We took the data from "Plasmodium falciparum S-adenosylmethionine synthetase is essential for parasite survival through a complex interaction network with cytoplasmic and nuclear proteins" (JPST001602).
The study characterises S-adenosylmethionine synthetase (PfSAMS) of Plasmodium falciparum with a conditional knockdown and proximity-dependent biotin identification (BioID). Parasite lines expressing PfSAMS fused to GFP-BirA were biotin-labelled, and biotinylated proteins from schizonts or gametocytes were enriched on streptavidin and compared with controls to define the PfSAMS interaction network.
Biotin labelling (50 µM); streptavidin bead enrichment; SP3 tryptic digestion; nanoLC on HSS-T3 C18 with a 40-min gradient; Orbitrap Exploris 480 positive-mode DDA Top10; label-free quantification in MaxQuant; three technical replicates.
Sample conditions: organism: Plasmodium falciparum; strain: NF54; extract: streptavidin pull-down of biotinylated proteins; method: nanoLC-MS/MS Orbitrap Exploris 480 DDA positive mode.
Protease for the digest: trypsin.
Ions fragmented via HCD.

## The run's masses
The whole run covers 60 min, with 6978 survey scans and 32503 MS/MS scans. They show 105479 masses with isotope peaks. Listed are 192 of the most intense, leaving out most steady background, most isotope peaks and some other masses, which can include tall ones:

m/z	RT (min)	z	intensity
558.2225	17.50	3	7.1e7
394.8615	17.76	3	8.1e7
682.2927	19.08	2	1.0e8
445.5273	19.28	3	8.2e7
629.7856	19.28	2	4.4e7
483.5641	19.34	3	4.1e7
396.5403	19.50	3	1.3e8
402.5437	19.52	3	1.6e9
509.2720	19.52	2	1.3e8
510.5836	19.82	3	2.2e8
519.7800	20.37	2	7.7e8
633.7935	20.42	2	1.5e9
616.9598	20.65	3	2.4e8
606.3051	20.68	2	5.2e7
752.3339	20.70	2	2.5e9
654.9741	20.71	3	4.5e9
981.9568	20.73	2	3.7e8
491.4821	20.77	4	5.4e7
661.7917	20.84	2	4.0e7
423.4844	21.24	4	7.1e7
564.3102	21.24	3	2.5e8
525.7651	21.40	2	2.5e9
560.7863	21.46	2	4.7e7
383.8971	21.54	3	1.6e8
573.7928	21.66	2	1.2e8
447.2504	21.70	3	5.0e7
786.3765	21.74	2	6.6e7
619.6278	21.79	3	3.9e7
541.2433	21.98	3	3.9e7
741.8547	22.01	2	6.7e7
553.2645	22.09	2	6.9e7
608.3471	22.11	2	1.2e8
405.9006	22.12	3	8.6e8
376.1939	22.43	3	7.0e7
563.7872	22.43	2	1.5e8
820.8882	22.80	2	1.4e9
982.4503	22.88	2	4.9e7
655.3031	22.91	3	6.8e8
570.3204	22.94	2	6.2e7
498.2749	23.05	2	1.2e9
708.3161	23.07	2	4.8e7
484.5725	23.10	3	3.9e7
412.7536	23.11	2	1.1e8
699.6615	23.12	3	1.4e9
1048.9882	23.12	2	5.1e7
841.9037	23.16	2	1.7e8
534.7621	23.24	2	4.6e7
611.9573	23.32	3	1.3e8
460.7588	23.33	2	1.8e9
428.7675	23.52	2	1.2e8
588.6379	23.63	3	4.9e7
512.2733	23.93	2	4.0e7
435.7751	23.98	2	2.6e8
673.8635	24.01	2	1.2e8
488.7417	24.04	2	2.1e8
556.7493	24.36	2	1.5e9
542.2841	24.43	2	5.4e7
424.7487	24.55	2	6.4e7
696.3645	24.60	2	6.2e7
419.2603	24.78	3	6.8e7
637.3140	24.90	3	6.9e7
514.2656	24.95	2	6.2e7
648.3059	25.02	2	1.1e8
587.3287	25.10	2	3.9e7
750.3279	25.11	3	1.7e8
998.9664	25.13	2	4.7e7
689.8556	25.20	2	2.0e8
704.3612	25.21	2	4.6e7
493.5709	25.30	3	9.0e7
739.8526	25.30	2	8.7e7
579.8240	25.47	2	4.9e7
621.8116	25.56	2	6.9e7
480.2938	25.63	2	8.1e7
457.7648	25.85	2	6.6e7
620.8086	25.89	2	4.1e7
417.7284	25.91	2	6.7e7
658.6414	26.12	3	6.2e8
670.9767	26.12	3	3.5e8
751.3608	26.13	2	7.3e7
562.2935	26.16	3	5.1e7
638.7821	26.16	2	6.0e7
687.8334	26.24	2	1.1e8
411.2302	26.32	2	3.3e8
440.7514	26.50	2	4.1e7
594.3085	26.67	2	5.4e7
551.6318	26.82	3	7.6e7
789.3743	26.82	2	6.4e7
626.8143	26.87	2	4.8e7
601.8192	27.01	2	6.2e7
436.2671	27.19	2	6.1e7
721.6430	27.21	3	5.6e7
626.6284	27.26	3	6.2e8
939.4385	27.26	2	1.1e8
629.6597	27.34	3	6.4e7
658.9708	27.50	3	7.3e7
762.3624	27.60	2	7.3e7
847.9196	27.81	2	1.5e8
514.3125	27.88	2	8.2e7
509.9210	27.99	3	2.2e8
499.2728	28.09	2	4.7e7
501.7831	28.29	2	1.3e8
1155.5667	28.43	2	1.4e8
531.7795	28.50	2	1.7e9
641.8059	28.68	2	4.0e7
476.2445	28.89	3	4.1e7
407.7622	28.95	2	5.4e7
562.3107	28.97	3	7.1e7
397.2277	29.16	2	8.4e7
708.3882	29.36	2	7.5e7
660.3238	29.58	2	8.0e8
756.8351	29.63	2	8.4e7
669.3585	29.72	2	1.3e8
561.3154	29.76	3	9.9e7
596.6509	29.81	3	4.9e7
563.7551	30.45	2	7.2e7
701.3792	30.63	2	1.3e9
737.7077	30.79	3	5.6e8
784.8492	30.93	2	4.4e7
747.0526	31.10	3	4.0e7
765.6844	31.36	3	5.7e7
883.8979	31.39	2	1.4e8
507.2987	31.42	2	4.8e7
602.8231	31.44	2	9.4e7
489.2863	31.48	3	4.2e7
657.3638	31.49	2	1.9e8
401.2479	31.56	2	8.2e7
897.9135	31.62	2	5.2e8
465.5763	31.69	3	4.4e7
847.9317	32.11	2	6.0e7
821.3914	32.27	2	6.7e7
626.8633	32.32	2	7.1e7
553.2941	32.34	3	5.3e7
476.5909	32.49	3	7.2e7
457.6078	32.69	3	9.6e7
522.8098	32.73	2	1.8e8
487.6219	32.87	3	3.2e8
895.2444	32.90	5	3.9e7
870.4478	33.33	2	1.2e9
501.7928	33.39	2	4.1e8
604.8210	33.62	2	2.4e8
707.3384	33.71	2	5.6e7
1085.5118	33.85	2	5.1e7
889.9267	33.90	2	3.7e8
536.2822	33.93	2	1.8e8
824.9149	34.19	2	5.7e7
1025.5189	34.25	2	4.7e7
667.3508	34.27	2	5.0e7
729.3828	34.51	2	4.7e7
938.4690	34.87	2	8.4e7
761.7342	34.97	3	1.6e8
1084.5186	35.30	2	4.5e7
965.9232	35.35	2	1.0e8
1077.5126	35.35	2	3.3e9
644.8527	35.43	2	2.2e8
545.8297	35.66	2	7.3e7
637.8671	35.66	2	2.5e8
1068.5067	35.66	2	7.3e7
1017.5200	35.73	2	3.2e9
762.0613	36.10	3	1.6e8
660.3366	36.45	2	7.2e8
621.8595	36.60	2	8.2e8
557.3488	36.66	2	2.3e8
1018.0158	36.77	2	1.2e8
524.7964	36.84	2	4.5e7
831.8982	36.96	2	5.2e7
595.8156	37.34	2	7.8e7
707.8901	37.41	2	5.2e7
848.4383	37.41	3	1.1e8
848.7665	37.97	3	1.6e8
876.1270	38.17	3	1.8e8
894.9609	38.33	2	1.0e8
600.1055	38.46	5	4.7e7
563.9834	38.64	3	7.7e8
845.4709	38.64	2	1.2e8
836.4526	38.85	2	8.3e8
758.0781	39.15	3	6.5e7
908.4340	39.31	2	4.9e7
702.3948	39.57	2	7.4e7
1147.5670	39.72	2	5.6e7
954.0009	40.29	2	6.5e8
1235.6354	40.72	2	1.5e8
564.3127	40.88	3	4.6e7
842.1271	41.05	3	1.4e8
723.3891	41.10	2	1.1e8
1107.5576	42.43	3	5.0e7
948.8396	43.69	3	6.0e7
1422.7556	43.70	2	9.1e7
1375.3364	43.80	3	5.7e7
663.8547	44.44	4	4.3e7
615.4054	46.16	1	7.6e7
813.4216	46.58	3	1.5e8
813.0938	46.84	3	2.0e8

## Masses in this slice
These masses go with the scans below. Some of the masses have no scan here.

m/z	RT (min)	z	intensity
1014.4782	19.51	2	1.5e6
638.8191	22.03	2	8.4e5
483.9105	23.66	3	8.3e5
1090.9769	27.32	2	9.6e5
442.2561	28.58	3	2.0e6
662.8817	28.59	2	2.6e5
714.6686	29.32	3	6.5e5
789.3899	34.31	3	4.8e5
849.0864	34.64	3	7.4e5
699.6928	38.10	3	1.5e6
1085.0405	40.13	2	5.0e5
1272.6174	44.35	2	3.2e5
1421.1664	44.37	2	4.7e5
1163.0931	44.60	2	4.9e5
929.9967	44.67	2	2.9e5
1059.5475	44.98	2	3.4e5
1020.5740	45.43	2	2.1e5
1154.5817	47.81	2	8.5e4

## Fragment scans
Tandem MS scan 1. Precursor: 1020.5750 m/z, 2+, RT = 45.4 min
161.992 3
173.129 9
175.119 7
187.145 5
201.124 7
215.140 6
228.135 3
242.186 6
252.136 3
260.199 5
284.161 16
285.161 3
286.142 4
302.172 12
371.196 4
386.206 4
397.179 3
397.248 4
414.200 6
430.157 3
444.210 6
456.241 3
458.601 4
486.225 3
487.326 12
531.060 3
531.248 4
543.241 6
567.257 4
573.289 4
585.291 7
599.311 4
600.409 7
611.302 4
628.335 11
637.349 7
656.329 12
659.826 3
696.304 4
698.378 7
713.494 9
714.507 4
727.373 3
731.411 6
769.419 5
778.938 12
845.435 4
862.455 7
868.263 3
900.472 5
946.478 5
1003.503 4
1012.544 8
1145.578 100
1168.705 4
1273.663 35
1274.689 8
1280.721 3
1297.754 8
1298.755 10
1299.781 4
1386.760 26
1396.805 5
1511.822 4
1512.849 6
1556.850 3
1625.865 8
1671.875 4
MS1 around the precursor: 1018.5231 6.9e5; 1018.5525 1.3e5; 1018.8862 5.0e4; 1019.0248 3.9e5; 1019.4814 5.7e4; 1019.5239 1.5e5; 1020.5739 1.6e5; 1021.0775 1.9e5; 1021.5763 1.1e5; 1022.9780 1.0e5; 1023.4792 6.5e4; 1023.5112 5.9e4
Proposed sequence: SLTINDVENNNILINLLK
Est. probability: 0.99
Assigned peaks: b3-H2O+ 284.161, y4+ 487.326, b3+ 302.172, y11+ iso1 1298.755, a2+ 173.129, y6+ 713.494, y14+ 1625.865, y11+ 1297.754, y5+ 600.409, b2+ 201.124, y2-H2O+ 242.186, internal TIND 444.210, y12+ 1396.805, y2+ 260.199, b4-H2O+ 397.248, y13+ 1511.822, y10+ 1168.705, y11-NH3+ 1280.721

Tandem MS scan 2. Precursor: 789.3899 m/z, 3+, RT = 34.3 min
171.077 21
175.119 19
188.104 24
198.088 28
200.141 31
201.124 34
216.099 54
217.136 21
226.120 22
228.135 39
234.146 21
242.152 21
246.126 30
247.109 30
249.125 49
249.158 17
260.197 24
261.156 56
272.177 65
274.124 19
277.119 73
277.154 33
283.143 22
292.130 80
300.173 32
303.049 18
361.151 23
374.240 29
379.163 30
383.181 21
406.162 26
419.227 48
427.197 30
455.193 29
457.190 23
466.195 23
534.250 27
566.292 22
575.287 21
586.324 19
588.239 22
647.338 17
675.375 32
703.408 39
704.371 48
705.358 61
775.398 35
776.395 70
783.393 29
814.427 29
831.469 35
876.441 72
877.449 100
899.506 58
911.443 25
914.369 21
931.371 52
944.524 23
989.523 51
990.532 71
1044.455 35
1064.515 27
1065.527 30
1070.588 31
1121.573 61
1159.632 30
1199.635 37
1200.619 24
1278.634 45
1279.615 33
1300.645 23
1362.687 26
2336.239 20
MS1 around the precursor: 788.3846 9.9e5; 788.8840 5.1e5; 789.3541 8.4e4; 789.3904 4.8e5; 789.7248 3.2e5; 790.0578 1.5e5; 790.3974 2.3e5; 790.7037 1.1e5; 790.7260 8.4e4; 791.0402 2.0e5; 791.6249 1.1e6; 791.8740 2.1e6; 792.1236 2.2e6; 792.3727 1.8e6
Proposed sequence: QYDHC[Carbamidomethyl]LNIYNTLQSEIINK
Est. probability: 0.98
Assigned peaks: b2+ 292.130, y2+ 261.156, b7+ 931.371, y6+ 703.408, y7+ 831.469, b8+ 1044.455, y5-NH3++ 300.173, y10+ 1159.632, a3+ 379.163, precursor-H2O+++ 783.393, y7-NH3+ 814.427, y3+ 374.240, b7-H2O++ 457.190, b7++ 466.195, b2-H2O+ 274.124

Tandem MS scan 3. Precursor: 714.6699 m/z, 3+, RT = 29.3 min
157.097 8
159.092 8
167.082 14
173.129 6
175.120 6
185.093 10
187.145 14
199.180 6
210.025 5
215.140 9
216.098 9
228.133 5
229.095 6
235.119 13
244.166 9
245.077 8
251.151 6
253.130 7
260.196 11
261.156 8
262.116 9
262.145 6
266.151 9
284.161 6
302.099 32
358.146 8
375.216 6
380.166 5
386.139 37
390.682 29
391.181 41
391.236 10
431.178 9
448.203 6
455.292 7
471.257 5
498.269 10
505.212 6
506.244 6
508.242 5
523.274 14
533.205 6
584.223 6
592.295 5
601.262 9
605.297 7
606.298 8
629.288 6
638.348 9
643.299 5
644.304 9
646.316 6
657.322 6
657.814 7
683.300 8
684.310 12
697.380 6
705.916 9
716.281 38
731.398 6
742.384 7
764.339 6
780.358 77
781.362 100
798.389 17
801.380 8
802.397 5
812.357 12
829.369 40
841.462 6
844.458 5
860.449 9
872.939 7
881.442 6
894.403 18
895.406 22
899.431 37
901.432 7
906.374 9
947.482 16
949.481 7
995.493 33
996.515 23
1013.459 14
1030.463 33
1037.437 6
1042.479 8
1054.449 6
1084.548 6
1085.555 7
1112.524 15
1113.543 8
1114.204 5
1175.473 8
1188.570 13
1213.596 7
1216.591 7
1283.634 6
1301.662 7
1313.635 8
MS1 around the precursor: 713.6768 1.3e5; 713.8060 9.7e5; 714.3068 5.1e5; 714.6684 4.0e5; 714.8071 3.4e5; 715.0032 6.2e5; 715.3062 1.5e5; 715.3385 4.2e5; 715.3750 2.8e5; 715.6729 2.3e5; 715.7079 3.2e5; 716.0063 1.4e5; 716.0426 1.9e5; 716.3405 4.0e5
Proposed sequence: KEDNNDLPSVMTC[Carbamidomethyl]TNYLK
Est. probability: 0.99
Assigned peaks: y6-NH3+ 781.362, y6-H2O+ 780.358, y6-NH3++ 391.181, b7+ 829.369, b6+ 716.281, y7+ 899.431, y8+ 1030.463, y6-H2O++ 390.682, y6+ 798.389, b10+ 1112.524, b9+ 1013.459, internal PS-H2O 167.082, b7-NH3+ 812.357, y2+ 260.196, internal PS 185.093, b5+ 601.262, y5+ 638.348, internal TN 216.098, internal PSV-H2O 266.151, internal ED 245.077, y11+ 1313.635, internal PS-CO 157.097, a7+ 801.380, y10+ 1216.591, b5-NH3+ 584.223, y11++ 657.322, internal PSV 284.161, internal NN 229.095
Further peaks fit a co-eluting peptide: LHQLSYVNELSTLQNEQK [z=3] - b2+ 251.151, y5+ 646.316, b7+ 841.462, y7+ 860.449, y8+ 947.482, b9+ 1084.548

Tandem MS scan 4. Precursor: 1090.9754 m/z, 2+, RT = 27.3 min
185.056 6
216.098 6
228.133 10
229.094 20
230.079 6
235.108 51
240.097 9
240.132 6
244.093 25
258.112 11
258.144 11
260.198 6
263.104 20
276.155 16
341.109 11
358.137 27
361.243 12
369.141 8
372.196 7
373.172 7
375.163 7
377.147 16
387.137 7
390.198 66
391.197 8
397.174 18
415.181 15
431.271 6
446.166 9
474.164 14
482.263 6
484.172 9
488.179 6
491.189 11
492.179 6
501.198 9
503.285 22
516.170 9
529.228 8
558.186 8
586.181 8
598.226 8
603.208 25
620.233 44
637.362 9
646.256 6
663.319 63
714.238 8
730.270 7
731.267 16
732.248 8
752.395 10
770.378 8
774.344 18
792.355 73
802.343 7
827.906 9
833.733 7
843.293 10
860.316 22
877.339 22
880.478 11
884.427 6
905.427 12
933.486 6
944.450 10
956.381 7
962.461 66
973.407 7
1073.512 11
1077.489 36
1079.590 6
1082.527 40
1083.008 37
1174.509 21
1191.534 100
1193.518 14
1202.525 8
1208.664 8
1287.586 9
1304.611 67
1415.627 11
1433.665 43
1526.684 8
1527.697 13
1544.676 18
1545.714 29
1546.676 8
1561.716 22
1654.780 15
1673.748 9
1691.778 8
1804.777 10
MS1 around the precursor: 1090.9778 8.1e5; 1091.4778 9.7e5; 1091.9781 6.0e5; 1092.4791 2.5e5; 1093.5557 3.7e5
Proposed sequence: DFNNEQEINDGIEC[Carbamidomethyl]INEK
Est. probability: 0.99
Assigned peaks: y10+ 1191.534, y6+ 792.355, y11+ 1304.611, y3+ 390.198, y8+ 962.461, y5+ 663.319, a2+ 235.108, b5+ 620.233, y12+ 1433.665, y9+ 1077.489, internal NNE 358.137, b5-NH3+ 603.208, internal NE 244.093, b7+ 877.339, y4+ 503.285, b7-NH3+ 860.316, y13+ 1561.716, y10-NH3+ 1174.509, b2+ 263.104, internal NN 229.094, y13-NH3+ 1544.676, y6-H2O+ 774.344, b6-NH3+ 731.267, b3+ 377.147, y2+ 276.155, internal DGIE 415.181, b4-NH3+ 474.164, y7+ 905.427, y2-H2O+ 258.144, b4+ 491.189, y12-H2O+ 1415.627, y15+ 1804.777, internal IN 228.133, y8-H2O+ 944.450, y14-NH3+ 1673.748, y11-NH3+ 1287.586, internal NEQE 501.198, b6-H2O+ 730.270, y3-NH3+ 373.172, internal NE-CO 216.098, internal ND 230.079

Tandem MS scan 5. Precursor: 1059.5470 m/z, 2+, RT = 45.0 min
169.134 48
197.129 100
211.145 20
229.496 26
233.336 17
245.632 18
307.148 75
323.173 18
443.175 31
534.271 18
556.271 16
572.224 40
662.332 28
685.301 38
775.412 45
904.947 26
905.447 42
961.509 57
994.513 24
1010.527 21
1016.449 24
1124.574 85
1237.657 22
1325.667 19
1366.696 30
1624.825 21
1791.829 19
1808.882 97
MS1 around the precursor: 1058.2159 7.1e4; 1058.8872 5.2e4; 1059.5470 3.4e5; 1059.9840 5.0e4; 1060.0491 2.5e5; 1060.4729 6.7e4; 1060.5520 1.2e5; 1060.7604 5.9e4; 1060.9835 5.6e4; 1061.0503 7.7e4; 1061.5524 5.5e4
Proposed sequence: VPLPSEEEIYSVLQNIC[Carbamidomethyl]K
Est. probability: 0.99
Assigned peaks: b2+ 197.129, y15+ 1808.882, y9+ 1124.574, y2+ 307.148, y8+ 961.509, a2+ 169.134, y6+ 775.412, y15++ iso1 905.447, internal PSEEE 572.224, internal PSEEEI 685.301, internal PSEE 443.175, y11+ 1366.696, y5+ 662.332, y15++ 904.947, b9+ 994.513, y10+ 1237.657, internal PL 211.145, b12-H2O+ 1325.667, y15-NH3+ 1791.829, y4+ 534.271

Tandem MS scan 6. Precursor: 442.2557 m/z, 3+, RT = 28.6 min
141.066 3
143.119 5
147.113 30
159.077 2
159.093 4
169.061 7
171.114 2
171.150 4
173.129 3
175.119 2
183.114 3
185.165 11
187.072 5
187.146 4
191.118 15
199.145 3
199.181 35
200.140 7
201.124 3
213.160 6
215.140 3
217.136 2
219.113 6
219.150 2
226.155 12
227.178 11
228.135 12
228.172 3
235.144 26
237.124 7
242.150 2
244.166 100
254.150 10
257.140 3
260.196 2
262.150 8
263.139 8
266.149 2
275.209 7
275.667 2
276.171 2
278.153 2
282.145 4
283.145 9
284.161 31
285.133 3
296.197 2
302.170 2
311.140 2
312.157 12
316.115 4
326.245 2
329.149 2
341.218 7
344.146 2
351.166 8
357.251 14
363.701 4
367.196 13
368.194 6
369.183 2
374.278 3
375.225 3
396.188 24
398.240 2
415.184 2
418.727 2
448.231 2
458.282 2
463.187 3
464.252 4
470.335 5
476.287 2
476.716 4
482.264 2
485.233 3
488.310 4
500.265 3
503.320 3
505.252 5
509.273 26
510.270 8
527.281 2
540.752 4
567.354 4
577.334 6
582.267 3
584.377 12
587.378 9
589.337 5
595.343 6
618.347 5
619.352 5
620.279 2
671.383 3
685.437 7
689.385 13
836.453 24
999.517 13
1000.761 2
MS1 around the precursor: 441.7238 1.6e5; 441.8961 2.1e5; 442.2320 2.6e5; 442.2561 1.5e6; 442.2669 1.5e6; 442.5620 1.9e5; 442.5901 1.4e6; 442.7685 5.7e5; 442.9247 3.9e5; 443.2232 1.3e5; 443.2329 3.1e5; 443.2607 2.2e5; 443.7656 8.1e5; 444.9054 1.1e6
Proposed sequence: IIVYFADEVKK
Est. probability: 0.99
Assigned peaks: a2+ 199.181, y1+ 147.113, y7+ 836.453, y3-NH3+ 357.251, y8+ 999.517, y6+ 689.385, b2+ 227.178, y2+ 275.209, y5+ 618.347, internal ADE 316.115, y8++ 500.265, y4+ 503.320, y3+ 374.278, internal FADE 463.187, y7++ 418.727, internal ADEV 415.184, internal DEV 344.146, b3+ 326.245

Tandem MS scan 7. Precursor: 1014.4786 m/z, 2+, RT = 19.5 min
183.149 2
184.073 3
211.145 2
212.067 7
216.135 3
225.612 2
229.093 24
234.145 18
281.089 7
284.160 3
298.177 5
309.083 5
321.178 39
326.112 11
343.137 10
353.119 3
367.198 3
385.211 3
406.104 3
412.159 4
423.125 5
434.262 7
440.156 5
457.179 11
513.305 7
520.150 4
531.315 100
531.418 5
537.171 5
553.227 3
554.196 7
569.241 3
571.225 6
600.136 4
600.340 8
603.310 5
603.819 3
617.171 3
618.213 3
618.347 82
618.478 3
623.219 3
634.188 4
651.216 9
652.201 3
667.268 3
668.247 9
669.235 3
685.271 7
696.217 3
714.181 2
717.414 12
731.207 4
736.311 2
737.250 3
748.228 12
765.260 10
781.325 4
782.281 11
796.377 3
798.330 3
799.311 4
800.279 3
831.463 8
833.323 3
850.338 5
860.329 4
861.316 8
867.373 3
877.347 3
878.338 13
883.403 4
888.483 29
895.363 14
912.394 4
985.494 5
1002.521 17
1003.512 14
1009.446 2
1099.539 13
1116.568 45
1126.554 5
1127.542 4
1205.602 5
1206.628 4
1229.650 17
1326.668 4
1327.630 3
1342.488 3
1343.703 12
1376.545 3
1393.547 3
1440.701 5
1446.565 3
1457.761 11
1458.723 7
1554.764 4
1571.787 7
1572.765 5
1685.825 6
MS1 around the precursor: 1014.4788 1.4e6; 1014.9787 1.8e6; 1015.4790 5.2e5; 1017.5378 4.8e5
Proposed sequence: NNNNNNNINNGNVSPLSSK
Est. probability: 0.99
Assigned peaks: y5+ 531.315, y6+ 618.347, y11+ 1116.568, y3+ 321.178, y9+ 888.483, b2+ 229.093, y2+ 234.145, y10+ 1002.521, y12+ 1229.650, b8-NH3+ 895.363, y11-NH3+ 1099.539, y7+ 717.414, y13+ 1343.703, b4+ 457.179, b3-NH3+ 326.112, b7-NH3+ 782.281, b3+ 343.137, b6-NH3+ 668.247, y8+ 831.463, y6-H2O+ 600.340, b2-NH3+ 212.067, y4+ 434.262, y15+ 1571.787, b6+ 685.271, b5-NH3+ 554.196, y5-H2O+ 513.305, y16+ 1685.825, b5+ 571.225, internal SPL 298.177, b4-NH3+ 440.156, y14-NH3+ 1440.701, y10-NH3+ 985.494, b8+ 912.394, b7+ 799.311, y13-NH3+ 1326.668, y15-NH3+ 1554.764, internal SPLS 385.211, internal VSP 284.160, y2-H2O+ 216.135, internal PL-CO 183.149, internal PL 211.145

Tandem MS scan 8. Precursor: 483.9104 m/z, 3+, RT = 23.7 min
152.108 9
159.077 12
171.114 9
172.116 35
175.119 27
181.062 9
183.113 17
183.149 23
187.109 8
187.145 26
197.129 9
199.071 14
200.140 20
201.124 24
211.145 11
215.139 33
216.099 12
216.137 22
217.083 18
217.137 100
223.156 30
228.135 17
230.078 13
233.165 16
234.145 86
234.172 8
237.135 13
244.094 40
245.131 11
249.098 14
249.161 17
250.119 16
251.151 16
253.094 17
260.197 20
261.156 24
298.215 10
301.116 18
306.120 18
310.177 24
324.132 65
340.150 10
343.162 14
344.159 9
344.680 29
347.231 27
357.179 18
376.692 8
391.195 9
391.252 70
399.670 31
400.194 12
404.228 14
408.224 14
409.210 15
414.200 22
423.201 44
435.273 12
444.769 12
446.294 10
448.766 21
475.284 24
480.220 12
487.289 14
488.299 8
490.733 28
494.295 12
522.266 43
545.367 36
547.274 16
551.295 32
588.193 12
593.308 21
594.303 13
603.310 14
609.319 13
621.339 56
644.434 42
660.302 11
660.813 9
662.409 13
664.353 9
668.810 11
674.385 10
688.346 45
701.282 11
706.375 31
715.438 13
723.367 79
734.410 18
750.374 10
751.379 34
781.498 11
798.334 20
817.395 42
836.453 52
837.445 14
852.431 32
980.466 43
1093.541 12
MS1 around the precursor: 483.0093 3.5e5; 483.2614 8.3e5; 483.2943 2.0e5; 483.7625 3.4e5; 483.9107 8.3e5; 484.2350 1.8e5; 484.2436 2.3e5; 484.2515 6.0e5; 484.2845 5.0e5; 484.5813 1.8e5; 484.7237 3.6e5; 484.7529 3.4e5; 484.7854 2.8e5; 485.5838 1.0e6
Proposed sequence: INELYEHFQTR
Est. probability: 0.99
Assigned peaks: y5+ 688.346, y7+ 980.466, y6+ 817.395, y4+ 551.295, y5++ 344.680, y7++ 490.733, y1+ 175.119, a2+ 200.140, b3+ 357.179, b2+ 228.135, y8++ 547.274, y3+ 404.228, y6-H2O++ 400.194, y8+ 1093.541, y10++ 668.810, y10-NH3++ 660.302, b3-NH3+ 340.150

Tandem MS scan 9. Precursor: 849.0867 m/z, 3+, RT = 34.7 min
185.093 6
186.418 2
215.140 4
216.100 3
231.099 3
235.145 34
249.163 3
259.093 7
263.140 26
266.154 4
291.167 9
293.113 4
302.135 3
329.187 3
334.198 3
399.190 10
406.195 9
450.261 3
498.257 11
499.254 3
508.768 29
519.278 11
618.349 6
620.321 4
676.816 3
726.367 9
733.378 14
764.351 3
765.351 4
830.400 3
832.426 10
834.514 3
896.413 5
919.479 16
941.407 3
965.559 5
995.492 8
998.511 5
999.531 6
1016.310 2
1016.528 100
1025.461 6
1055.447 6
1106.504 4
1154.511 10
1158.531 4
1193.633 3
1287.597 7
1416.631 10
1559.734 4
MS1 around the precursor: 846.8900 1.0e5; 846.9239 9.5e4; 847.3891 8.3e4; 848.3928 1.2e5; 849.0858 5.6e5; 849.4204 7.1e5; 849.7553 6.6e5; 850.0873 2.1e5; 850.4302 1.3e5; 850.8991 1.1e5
Proposed sequence: VYVDNKEFYEEIPSVDVIDGSK
Est. probability: 0.99
Assigned peaks: y10+ 1016.528, a2+ 235.145, y10++ 508.768, b2+ 263.140, y9+ 919.479, y7+ 733.378, y5+ 519.278, internal PSVDV 498.257, b11+ 1416.631, internal PSVD 399.190, y4+ 406.195, y3+ 291.167, b8+ 995.492, b10+ 1287.597, internal EE 259.093, y6+ 618.349, internal PS 185.093, y10-H2O+ 998.511, b9+ 1158.531, b12++ 765.351, internal YE 293.113, b7-H2O+ 830.400, internal SVD 302.135, internal EE-CO 231.099

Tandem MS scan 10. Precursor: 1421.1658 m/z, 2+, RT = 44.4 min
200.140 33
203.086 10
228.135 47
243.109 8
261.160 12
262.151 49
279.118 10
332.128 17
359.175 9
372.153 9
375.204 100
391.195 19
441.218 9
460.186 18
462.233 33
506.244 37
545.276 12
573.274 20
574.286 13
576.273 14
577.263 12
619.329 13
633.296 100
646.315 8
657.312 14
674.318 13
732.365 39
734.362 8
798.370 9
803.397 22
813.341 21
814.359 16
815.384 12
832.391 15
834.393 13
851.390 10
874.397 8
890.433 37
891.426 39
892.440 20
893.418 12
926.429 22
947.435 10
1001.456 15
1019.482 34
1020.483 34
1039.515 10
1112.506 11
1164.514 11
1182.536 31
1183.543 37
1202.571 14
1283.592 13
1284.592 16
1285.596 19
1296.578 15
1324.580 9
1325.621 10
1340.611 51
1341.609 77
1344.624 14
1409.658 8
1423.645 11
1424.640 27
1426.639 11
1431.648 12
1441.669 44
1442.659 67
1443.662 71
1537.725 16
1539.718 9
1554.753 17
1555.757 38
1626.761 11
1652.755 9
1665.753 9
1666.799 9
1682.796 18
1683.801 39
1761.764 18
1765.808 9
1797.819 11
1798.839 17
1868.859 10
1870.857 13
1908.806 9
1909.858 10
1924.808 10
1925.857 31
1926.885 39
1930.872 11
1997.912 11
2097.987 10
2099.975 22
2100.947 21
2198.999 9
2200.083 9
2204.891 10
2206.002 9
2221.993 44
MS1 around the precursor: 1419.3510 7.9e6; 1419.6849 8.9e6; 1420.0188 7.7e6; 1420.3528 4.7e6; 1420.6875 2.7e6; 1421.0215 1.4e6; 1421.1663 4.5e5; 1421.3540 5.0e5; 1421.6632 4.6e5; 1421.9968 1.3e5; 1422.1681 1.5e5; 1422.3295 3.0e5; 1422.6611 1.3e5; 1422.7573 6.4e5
Proposed sequence: NIFMLPSLYTNDNDYIINEEYMK with an M+1 precursor
Est. probability: 0.99
Assigned peaks: b3+ 375.204, b2+ 228.135, y18+ 2221.993, b4+ 506.244, a2+ 200.140, y7+ 926.429, y6+ 813.341, y14+ 1761.764, y9+ 1202.571, b5+ 619.329, y11+ 1431.648, y15+ 1924.808, y8+ 1039.515, y3+ 441.218

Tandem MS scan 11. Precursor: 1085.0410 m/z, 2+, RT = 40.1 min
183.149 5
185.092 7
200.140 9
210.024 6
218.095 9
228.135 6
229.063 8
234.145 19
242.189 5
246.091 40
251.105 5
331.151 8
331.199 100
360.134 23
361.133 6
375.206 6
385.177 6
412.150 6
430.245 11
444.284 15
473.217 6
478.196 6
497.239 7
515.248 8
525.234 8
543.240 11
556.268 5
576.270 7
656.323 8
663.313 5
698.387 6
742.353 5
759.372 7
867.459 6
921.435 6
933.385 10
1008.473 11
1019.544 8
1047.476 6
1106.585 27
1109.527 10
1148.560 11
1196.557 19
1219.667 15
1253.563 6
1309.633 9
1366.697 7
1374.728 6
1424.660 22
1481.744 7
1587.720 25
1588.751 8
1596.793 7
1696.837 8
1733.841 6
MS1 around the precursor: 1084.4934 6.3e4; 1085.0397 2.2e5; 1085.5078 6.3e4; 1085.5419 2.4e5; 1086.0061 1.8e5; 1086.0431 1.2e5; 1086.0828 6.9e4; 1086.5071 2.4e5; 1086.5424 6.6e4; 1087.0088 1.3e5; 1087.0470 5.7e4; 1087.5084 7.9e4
Proposed sequence: NMNLTDNFISSNLNFIPSK
Est. probability: 0.99
Assigned peaks: y3+ 331.199, b2+ 246.091, y10+ 1106.585, b3+ 360.134, y2+ 234.145, y4+ 444.284, y11+ 1219.667, b8-NH3+ 933.385, a2+ 218.095, internal NL-CO 200.140, y15+ 1696.837, y9+ 1019.544, b2-NH3+ 229.063, internal PS 185.092, internal NL 228.135, b4+ 473.217, internal TDNF 478.196, internal NFI 375.206

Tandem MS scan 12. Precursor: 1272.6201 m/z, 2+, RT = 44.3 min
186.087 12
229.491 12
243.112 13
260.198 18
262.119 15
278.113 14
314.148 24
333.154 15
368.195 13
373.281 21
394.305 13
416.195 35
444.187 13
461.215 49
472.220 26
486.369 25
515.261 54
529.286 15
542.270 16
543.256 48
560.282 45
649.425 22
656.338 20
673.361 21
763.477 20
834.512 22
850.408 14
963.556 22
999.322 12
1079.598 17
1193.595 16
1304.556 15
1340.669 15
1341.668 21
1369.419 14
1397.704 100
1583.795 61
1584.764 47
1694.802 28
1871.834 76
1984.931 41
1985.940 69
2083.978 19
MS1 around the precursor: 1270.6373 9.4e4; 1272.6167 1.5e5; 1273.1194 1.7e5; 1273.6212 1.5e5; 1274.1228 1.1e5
Proposed sequence: AGANFVIC[Carbamidomethyl]QWGFDDEANYLLLK
Est. probability: 0.99
Assigned peaks: y12+ 1397.704, y15+ 1871.834, y16+ iso1 1985.940, y13+ 1583.795, b5+ 461.215, b6-NH3+ 543.256, b6+ 560.282, y16+ 1984.931, y14-NH3+ 1694.802, y4+ 486.369, b4+ 314.148, y5+ 649.425, y8+ 963.556, y7+ 834.512, b7+ 673.361, y11+ iso1 1341.668, y3+ 373.281, y6+ 763.477, b7-NH3+ 656.338, y17+ 2083.978, y2+ 260.198, b6-H2O+ 542.270, y10+ 1193.595, internal NF 262.119, y11+ 1340.669, internal ANF 333.154, internal NY 278.113, b5-NH3+ 444.187, internal AN 186.087

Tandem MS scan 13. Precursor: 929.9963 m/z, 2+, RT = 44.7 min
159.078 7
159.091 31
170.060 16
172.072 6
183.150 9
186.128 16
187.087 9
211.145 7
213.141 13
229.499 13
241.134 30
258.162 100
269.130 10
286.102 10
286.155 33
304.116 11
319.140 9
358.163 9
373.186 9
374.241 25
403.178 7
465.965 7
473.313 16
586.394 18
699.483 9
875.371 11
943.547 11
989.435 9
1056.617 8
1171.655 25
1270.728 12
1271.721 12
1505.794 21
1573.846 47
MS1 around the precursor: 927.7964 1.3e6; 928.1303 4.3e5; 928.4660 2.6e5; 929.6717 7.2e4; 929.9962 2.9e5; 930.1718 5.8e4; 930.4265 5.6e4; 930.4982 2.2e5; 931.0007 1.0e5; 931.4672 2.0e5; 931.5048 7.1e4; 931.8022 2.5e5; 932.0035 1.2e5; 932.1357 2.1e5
Proposed sequence: WVSSEVDLDEILVNLK
Est. probability: 0.99
Assigned peaks: a2+ 258.162, y14+ 1573.846, b2+ 286.155, imm(W) 159.091, y10+ 1171.655, y3+ 374.241, y5+ 586.394, y4+ 473.313, y11+ iso1 1271.721, y11+ 1270.728, y8+ 943.547, internal SSE 304.116, internal SSE-H2O 286.102, b3+ 373.186, internal LDE 358.163, y6+ 699.483, y9+ 1056.617

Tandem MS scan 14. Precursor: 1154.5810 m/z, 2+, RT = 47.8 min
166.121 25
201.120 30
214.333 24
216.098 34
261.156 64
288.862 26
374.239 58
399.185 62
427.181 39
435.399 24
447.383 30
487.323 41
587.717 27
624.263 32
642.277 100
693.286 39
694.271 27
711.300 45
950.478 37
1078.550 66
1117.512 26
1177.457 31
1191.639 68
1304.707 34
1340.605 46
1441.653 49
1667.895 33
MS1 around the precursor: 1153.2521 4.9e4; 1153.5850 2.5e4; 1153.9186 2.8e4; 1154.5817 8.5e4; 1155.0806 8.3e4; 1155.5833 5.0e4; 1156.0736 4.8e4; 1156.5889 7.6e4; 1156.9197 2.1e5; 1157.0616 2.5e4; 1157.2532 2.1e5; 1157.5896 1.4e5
Proposed sequence: [Gln->pyro-Glu]-QSDINTSFQLIQNSFDILNK
Est. probability: 0.90
Assigned peaks: b6+ 642.277, y10+ 1191.639, y9+ 1078.550, y2+ 261.156, a4+ 399.185, y3+ 374.239, b7-H2O+ 711.300, y4+ 487.323, b4+ 427.181, y8+ 950.478, internal NT 216.098, y11+ 1304.707, b6-H2O+ 624.263, b10+ 1117.512

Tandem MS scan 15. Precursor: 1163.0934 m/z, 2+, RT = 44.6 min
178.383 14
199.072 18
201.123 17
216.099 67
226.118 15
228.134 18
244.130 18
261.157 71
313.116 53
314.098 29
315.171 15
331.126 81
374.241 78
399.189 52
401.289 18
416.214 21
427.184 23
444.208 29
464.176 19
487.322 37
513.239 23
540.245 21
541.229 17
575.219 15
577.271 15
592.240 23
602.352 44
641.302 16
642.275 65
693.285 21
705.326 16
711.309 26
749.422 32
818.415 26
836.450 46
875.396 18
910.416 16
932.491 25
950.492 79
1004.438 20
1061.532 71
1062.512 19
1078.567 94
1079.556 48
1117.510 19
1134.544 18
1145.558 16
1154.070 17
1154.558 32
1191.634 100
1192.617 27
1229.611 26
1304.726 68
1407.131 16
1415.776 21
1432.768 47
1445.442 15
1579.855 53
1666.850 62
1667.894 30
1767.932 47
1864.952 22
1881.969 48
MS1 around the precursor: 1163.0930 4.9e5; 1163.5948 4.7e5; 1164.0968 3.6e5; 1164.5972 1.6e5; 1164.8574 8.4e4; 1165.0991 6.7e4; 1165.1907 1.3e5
Compared with scan 14, this peptide measures about 17.02 Da heavier. The peaks in common include scan 14's y2+, y3+, y4+, y8+, y9+, y10+ and y11+. Shifted by that mass: that scan's b4+ to 444.208, b10+ to 1134.544.
Proposed sequence: QSDINTSFQLIQNSFDILNK
Est. probability: 0.99
Assigned peaks: y10+ 1191.634, y9+ 1078.567, b3+ 331.126, y8+ 950.492, y3+ 374.241, y2+ 261.157, y9-NH3+ 1061.532, y11+ 1304.726, b2+ 216.099, b6-NH3+ 642.275, y13+ 1579.855, b3-H2O+ 313.116, y16+ 1881.969, y12+ 1432.768, y15+ 1767.932, y7+ 836.450, y5+ 602.352, y4+ 487.322, precursor-NH3++ 1154.558, y6+ 749.422, b3-NH3+ 314.098, b4+ 444.208, b11-H2O+ 1229.611, y8-H2O+ 932.491, b4-NH3+ 427.184, y16-NH3+ 1864.952, y12-NH3+ 1415.776, b5-H2O+ 540.245, a4+ 416.214, b9-NH3+ 1004.438, b10-NH3+ 1117.510, internal NSFD 464.176, b10+ 1134.544, b8-H2O+ 875.396, b2-NH3+ 199.072, internal IN 228.134, y2-NH3+ 244.130, precursor-H2O++ 1154.070, b5-NH3+ 541.229, b6-H2O+ 641.302

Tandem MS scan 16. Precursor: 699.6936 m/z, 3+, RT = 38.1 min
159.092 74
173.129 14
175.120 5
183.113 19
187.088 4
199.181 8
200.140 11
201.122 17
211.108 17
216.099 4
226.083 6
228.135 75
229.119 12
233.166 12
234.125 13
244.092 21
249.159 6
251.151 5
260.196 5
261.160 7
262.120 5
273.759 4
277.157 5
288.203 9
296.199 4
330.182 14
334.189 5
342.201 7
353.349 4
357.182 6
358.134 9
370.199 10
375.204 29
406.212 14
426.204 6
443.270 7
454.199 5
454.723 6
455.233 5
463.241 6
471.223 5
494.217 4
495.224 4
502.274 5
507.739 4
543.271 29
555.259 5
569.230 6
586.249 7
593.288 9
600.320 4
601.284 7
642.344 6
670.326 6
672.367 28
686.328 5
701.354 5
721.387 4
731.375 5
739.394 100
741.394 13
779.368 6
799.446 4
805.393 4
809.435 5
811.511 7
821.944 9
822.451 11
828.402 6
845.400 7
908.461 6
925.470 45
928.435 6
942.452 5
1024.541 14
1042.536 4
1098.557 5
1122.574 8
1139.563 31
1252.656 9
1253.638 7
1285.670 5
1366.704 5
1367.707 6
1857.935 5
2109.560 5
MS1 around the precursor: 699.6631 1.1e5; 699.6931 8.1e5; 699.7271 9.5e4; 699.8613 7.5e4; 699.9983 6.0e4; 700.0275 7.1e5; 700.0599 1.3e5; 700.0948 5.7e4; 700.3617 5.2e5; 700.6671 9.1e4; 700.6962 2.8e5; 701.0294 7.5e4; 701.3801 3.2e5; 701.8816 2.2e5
Proposed sequence: INFLNENIDVWPVHC[Carbamidomethyl]VK
Est. probability: 0.99
Assigned peaks: y6+ 739.394, b2+ 228.135, imm(W) 159.092, y7+ 925.470, y9+ 1139.563, y4+ 543.271, b3+ 375.204, internal NE 244.092, internal ID-CO 201.122, b2-NH3+ 211.108, y8+ 1024.541, y3+ 406.212, internal NF-CO 234.125, internal ID 229.119, internal FL-CO 233.166, a2+ 200.140, y6++ 370.199, internal NEN 358.134, internal PVHC[Carbamidomethyl]V 593.288, y10+ 1252.656, internal FL 261.160, internal NE-H2O 226.083, y11+ iso1 1367.707, y7++ 463.241, y5+ 642.344, y7-NH3++ 454.723, internal LNEN 471.223, internal NF 262.120, b6+ 731.375, y11+ 1366.704, internal PVH 334.189, y13++ 805.393, internal NE-CO 216.099, internal PVHC[Carbamidomethyl] 494.217

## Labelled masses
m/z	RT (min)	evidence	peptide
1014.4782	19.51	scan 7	NNNNNNNINNGNVSPLSSK
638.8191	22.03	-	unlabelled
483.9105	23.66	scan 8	INELYEHFQTR
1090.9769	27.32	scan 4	DFNNEQEINDGIEC[Carbamidomethyl]INEK
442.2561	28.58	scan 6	IIVYFADEVKK
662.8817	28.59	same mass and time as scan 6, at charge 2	IIVYFADEVKK
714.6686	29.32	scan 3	KEDNNDLPSVMTC[Carbamidomethyl]TNYLK
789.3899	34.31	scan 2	QYDHC[Carbamidomethyl]LNIYNTLQSEIINK
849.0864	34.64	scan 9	VYVDNKEFYEEIPSVDVIDGSK
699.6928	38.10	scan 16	INFLNENIDVWPVHC[Carbamidomethyl]VK
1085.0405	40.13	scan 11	NMNLTDNFISSNLNFIPSK
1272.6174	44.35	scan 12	AGANFVIC[Carbamidomethyl]QWGFDDEANYLLLK
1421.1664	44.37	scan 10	NIFMLPSLYTNDNDYIINEEYMK with an M+1 precursor
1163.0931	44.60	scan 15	QSDINTSFQLIQNSFDILNK
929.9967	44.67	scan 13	WVSSEVDLDEILVNLK
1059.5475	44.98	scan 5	VPLPSEEEIYSVLQNIC[Carbamidomethyl]K
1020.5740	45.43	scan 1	SLTINDVENNNILINLLK
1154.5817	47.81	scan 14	[Gln->pyro-Glu]-QSDINTSFQLIQNSFDILNK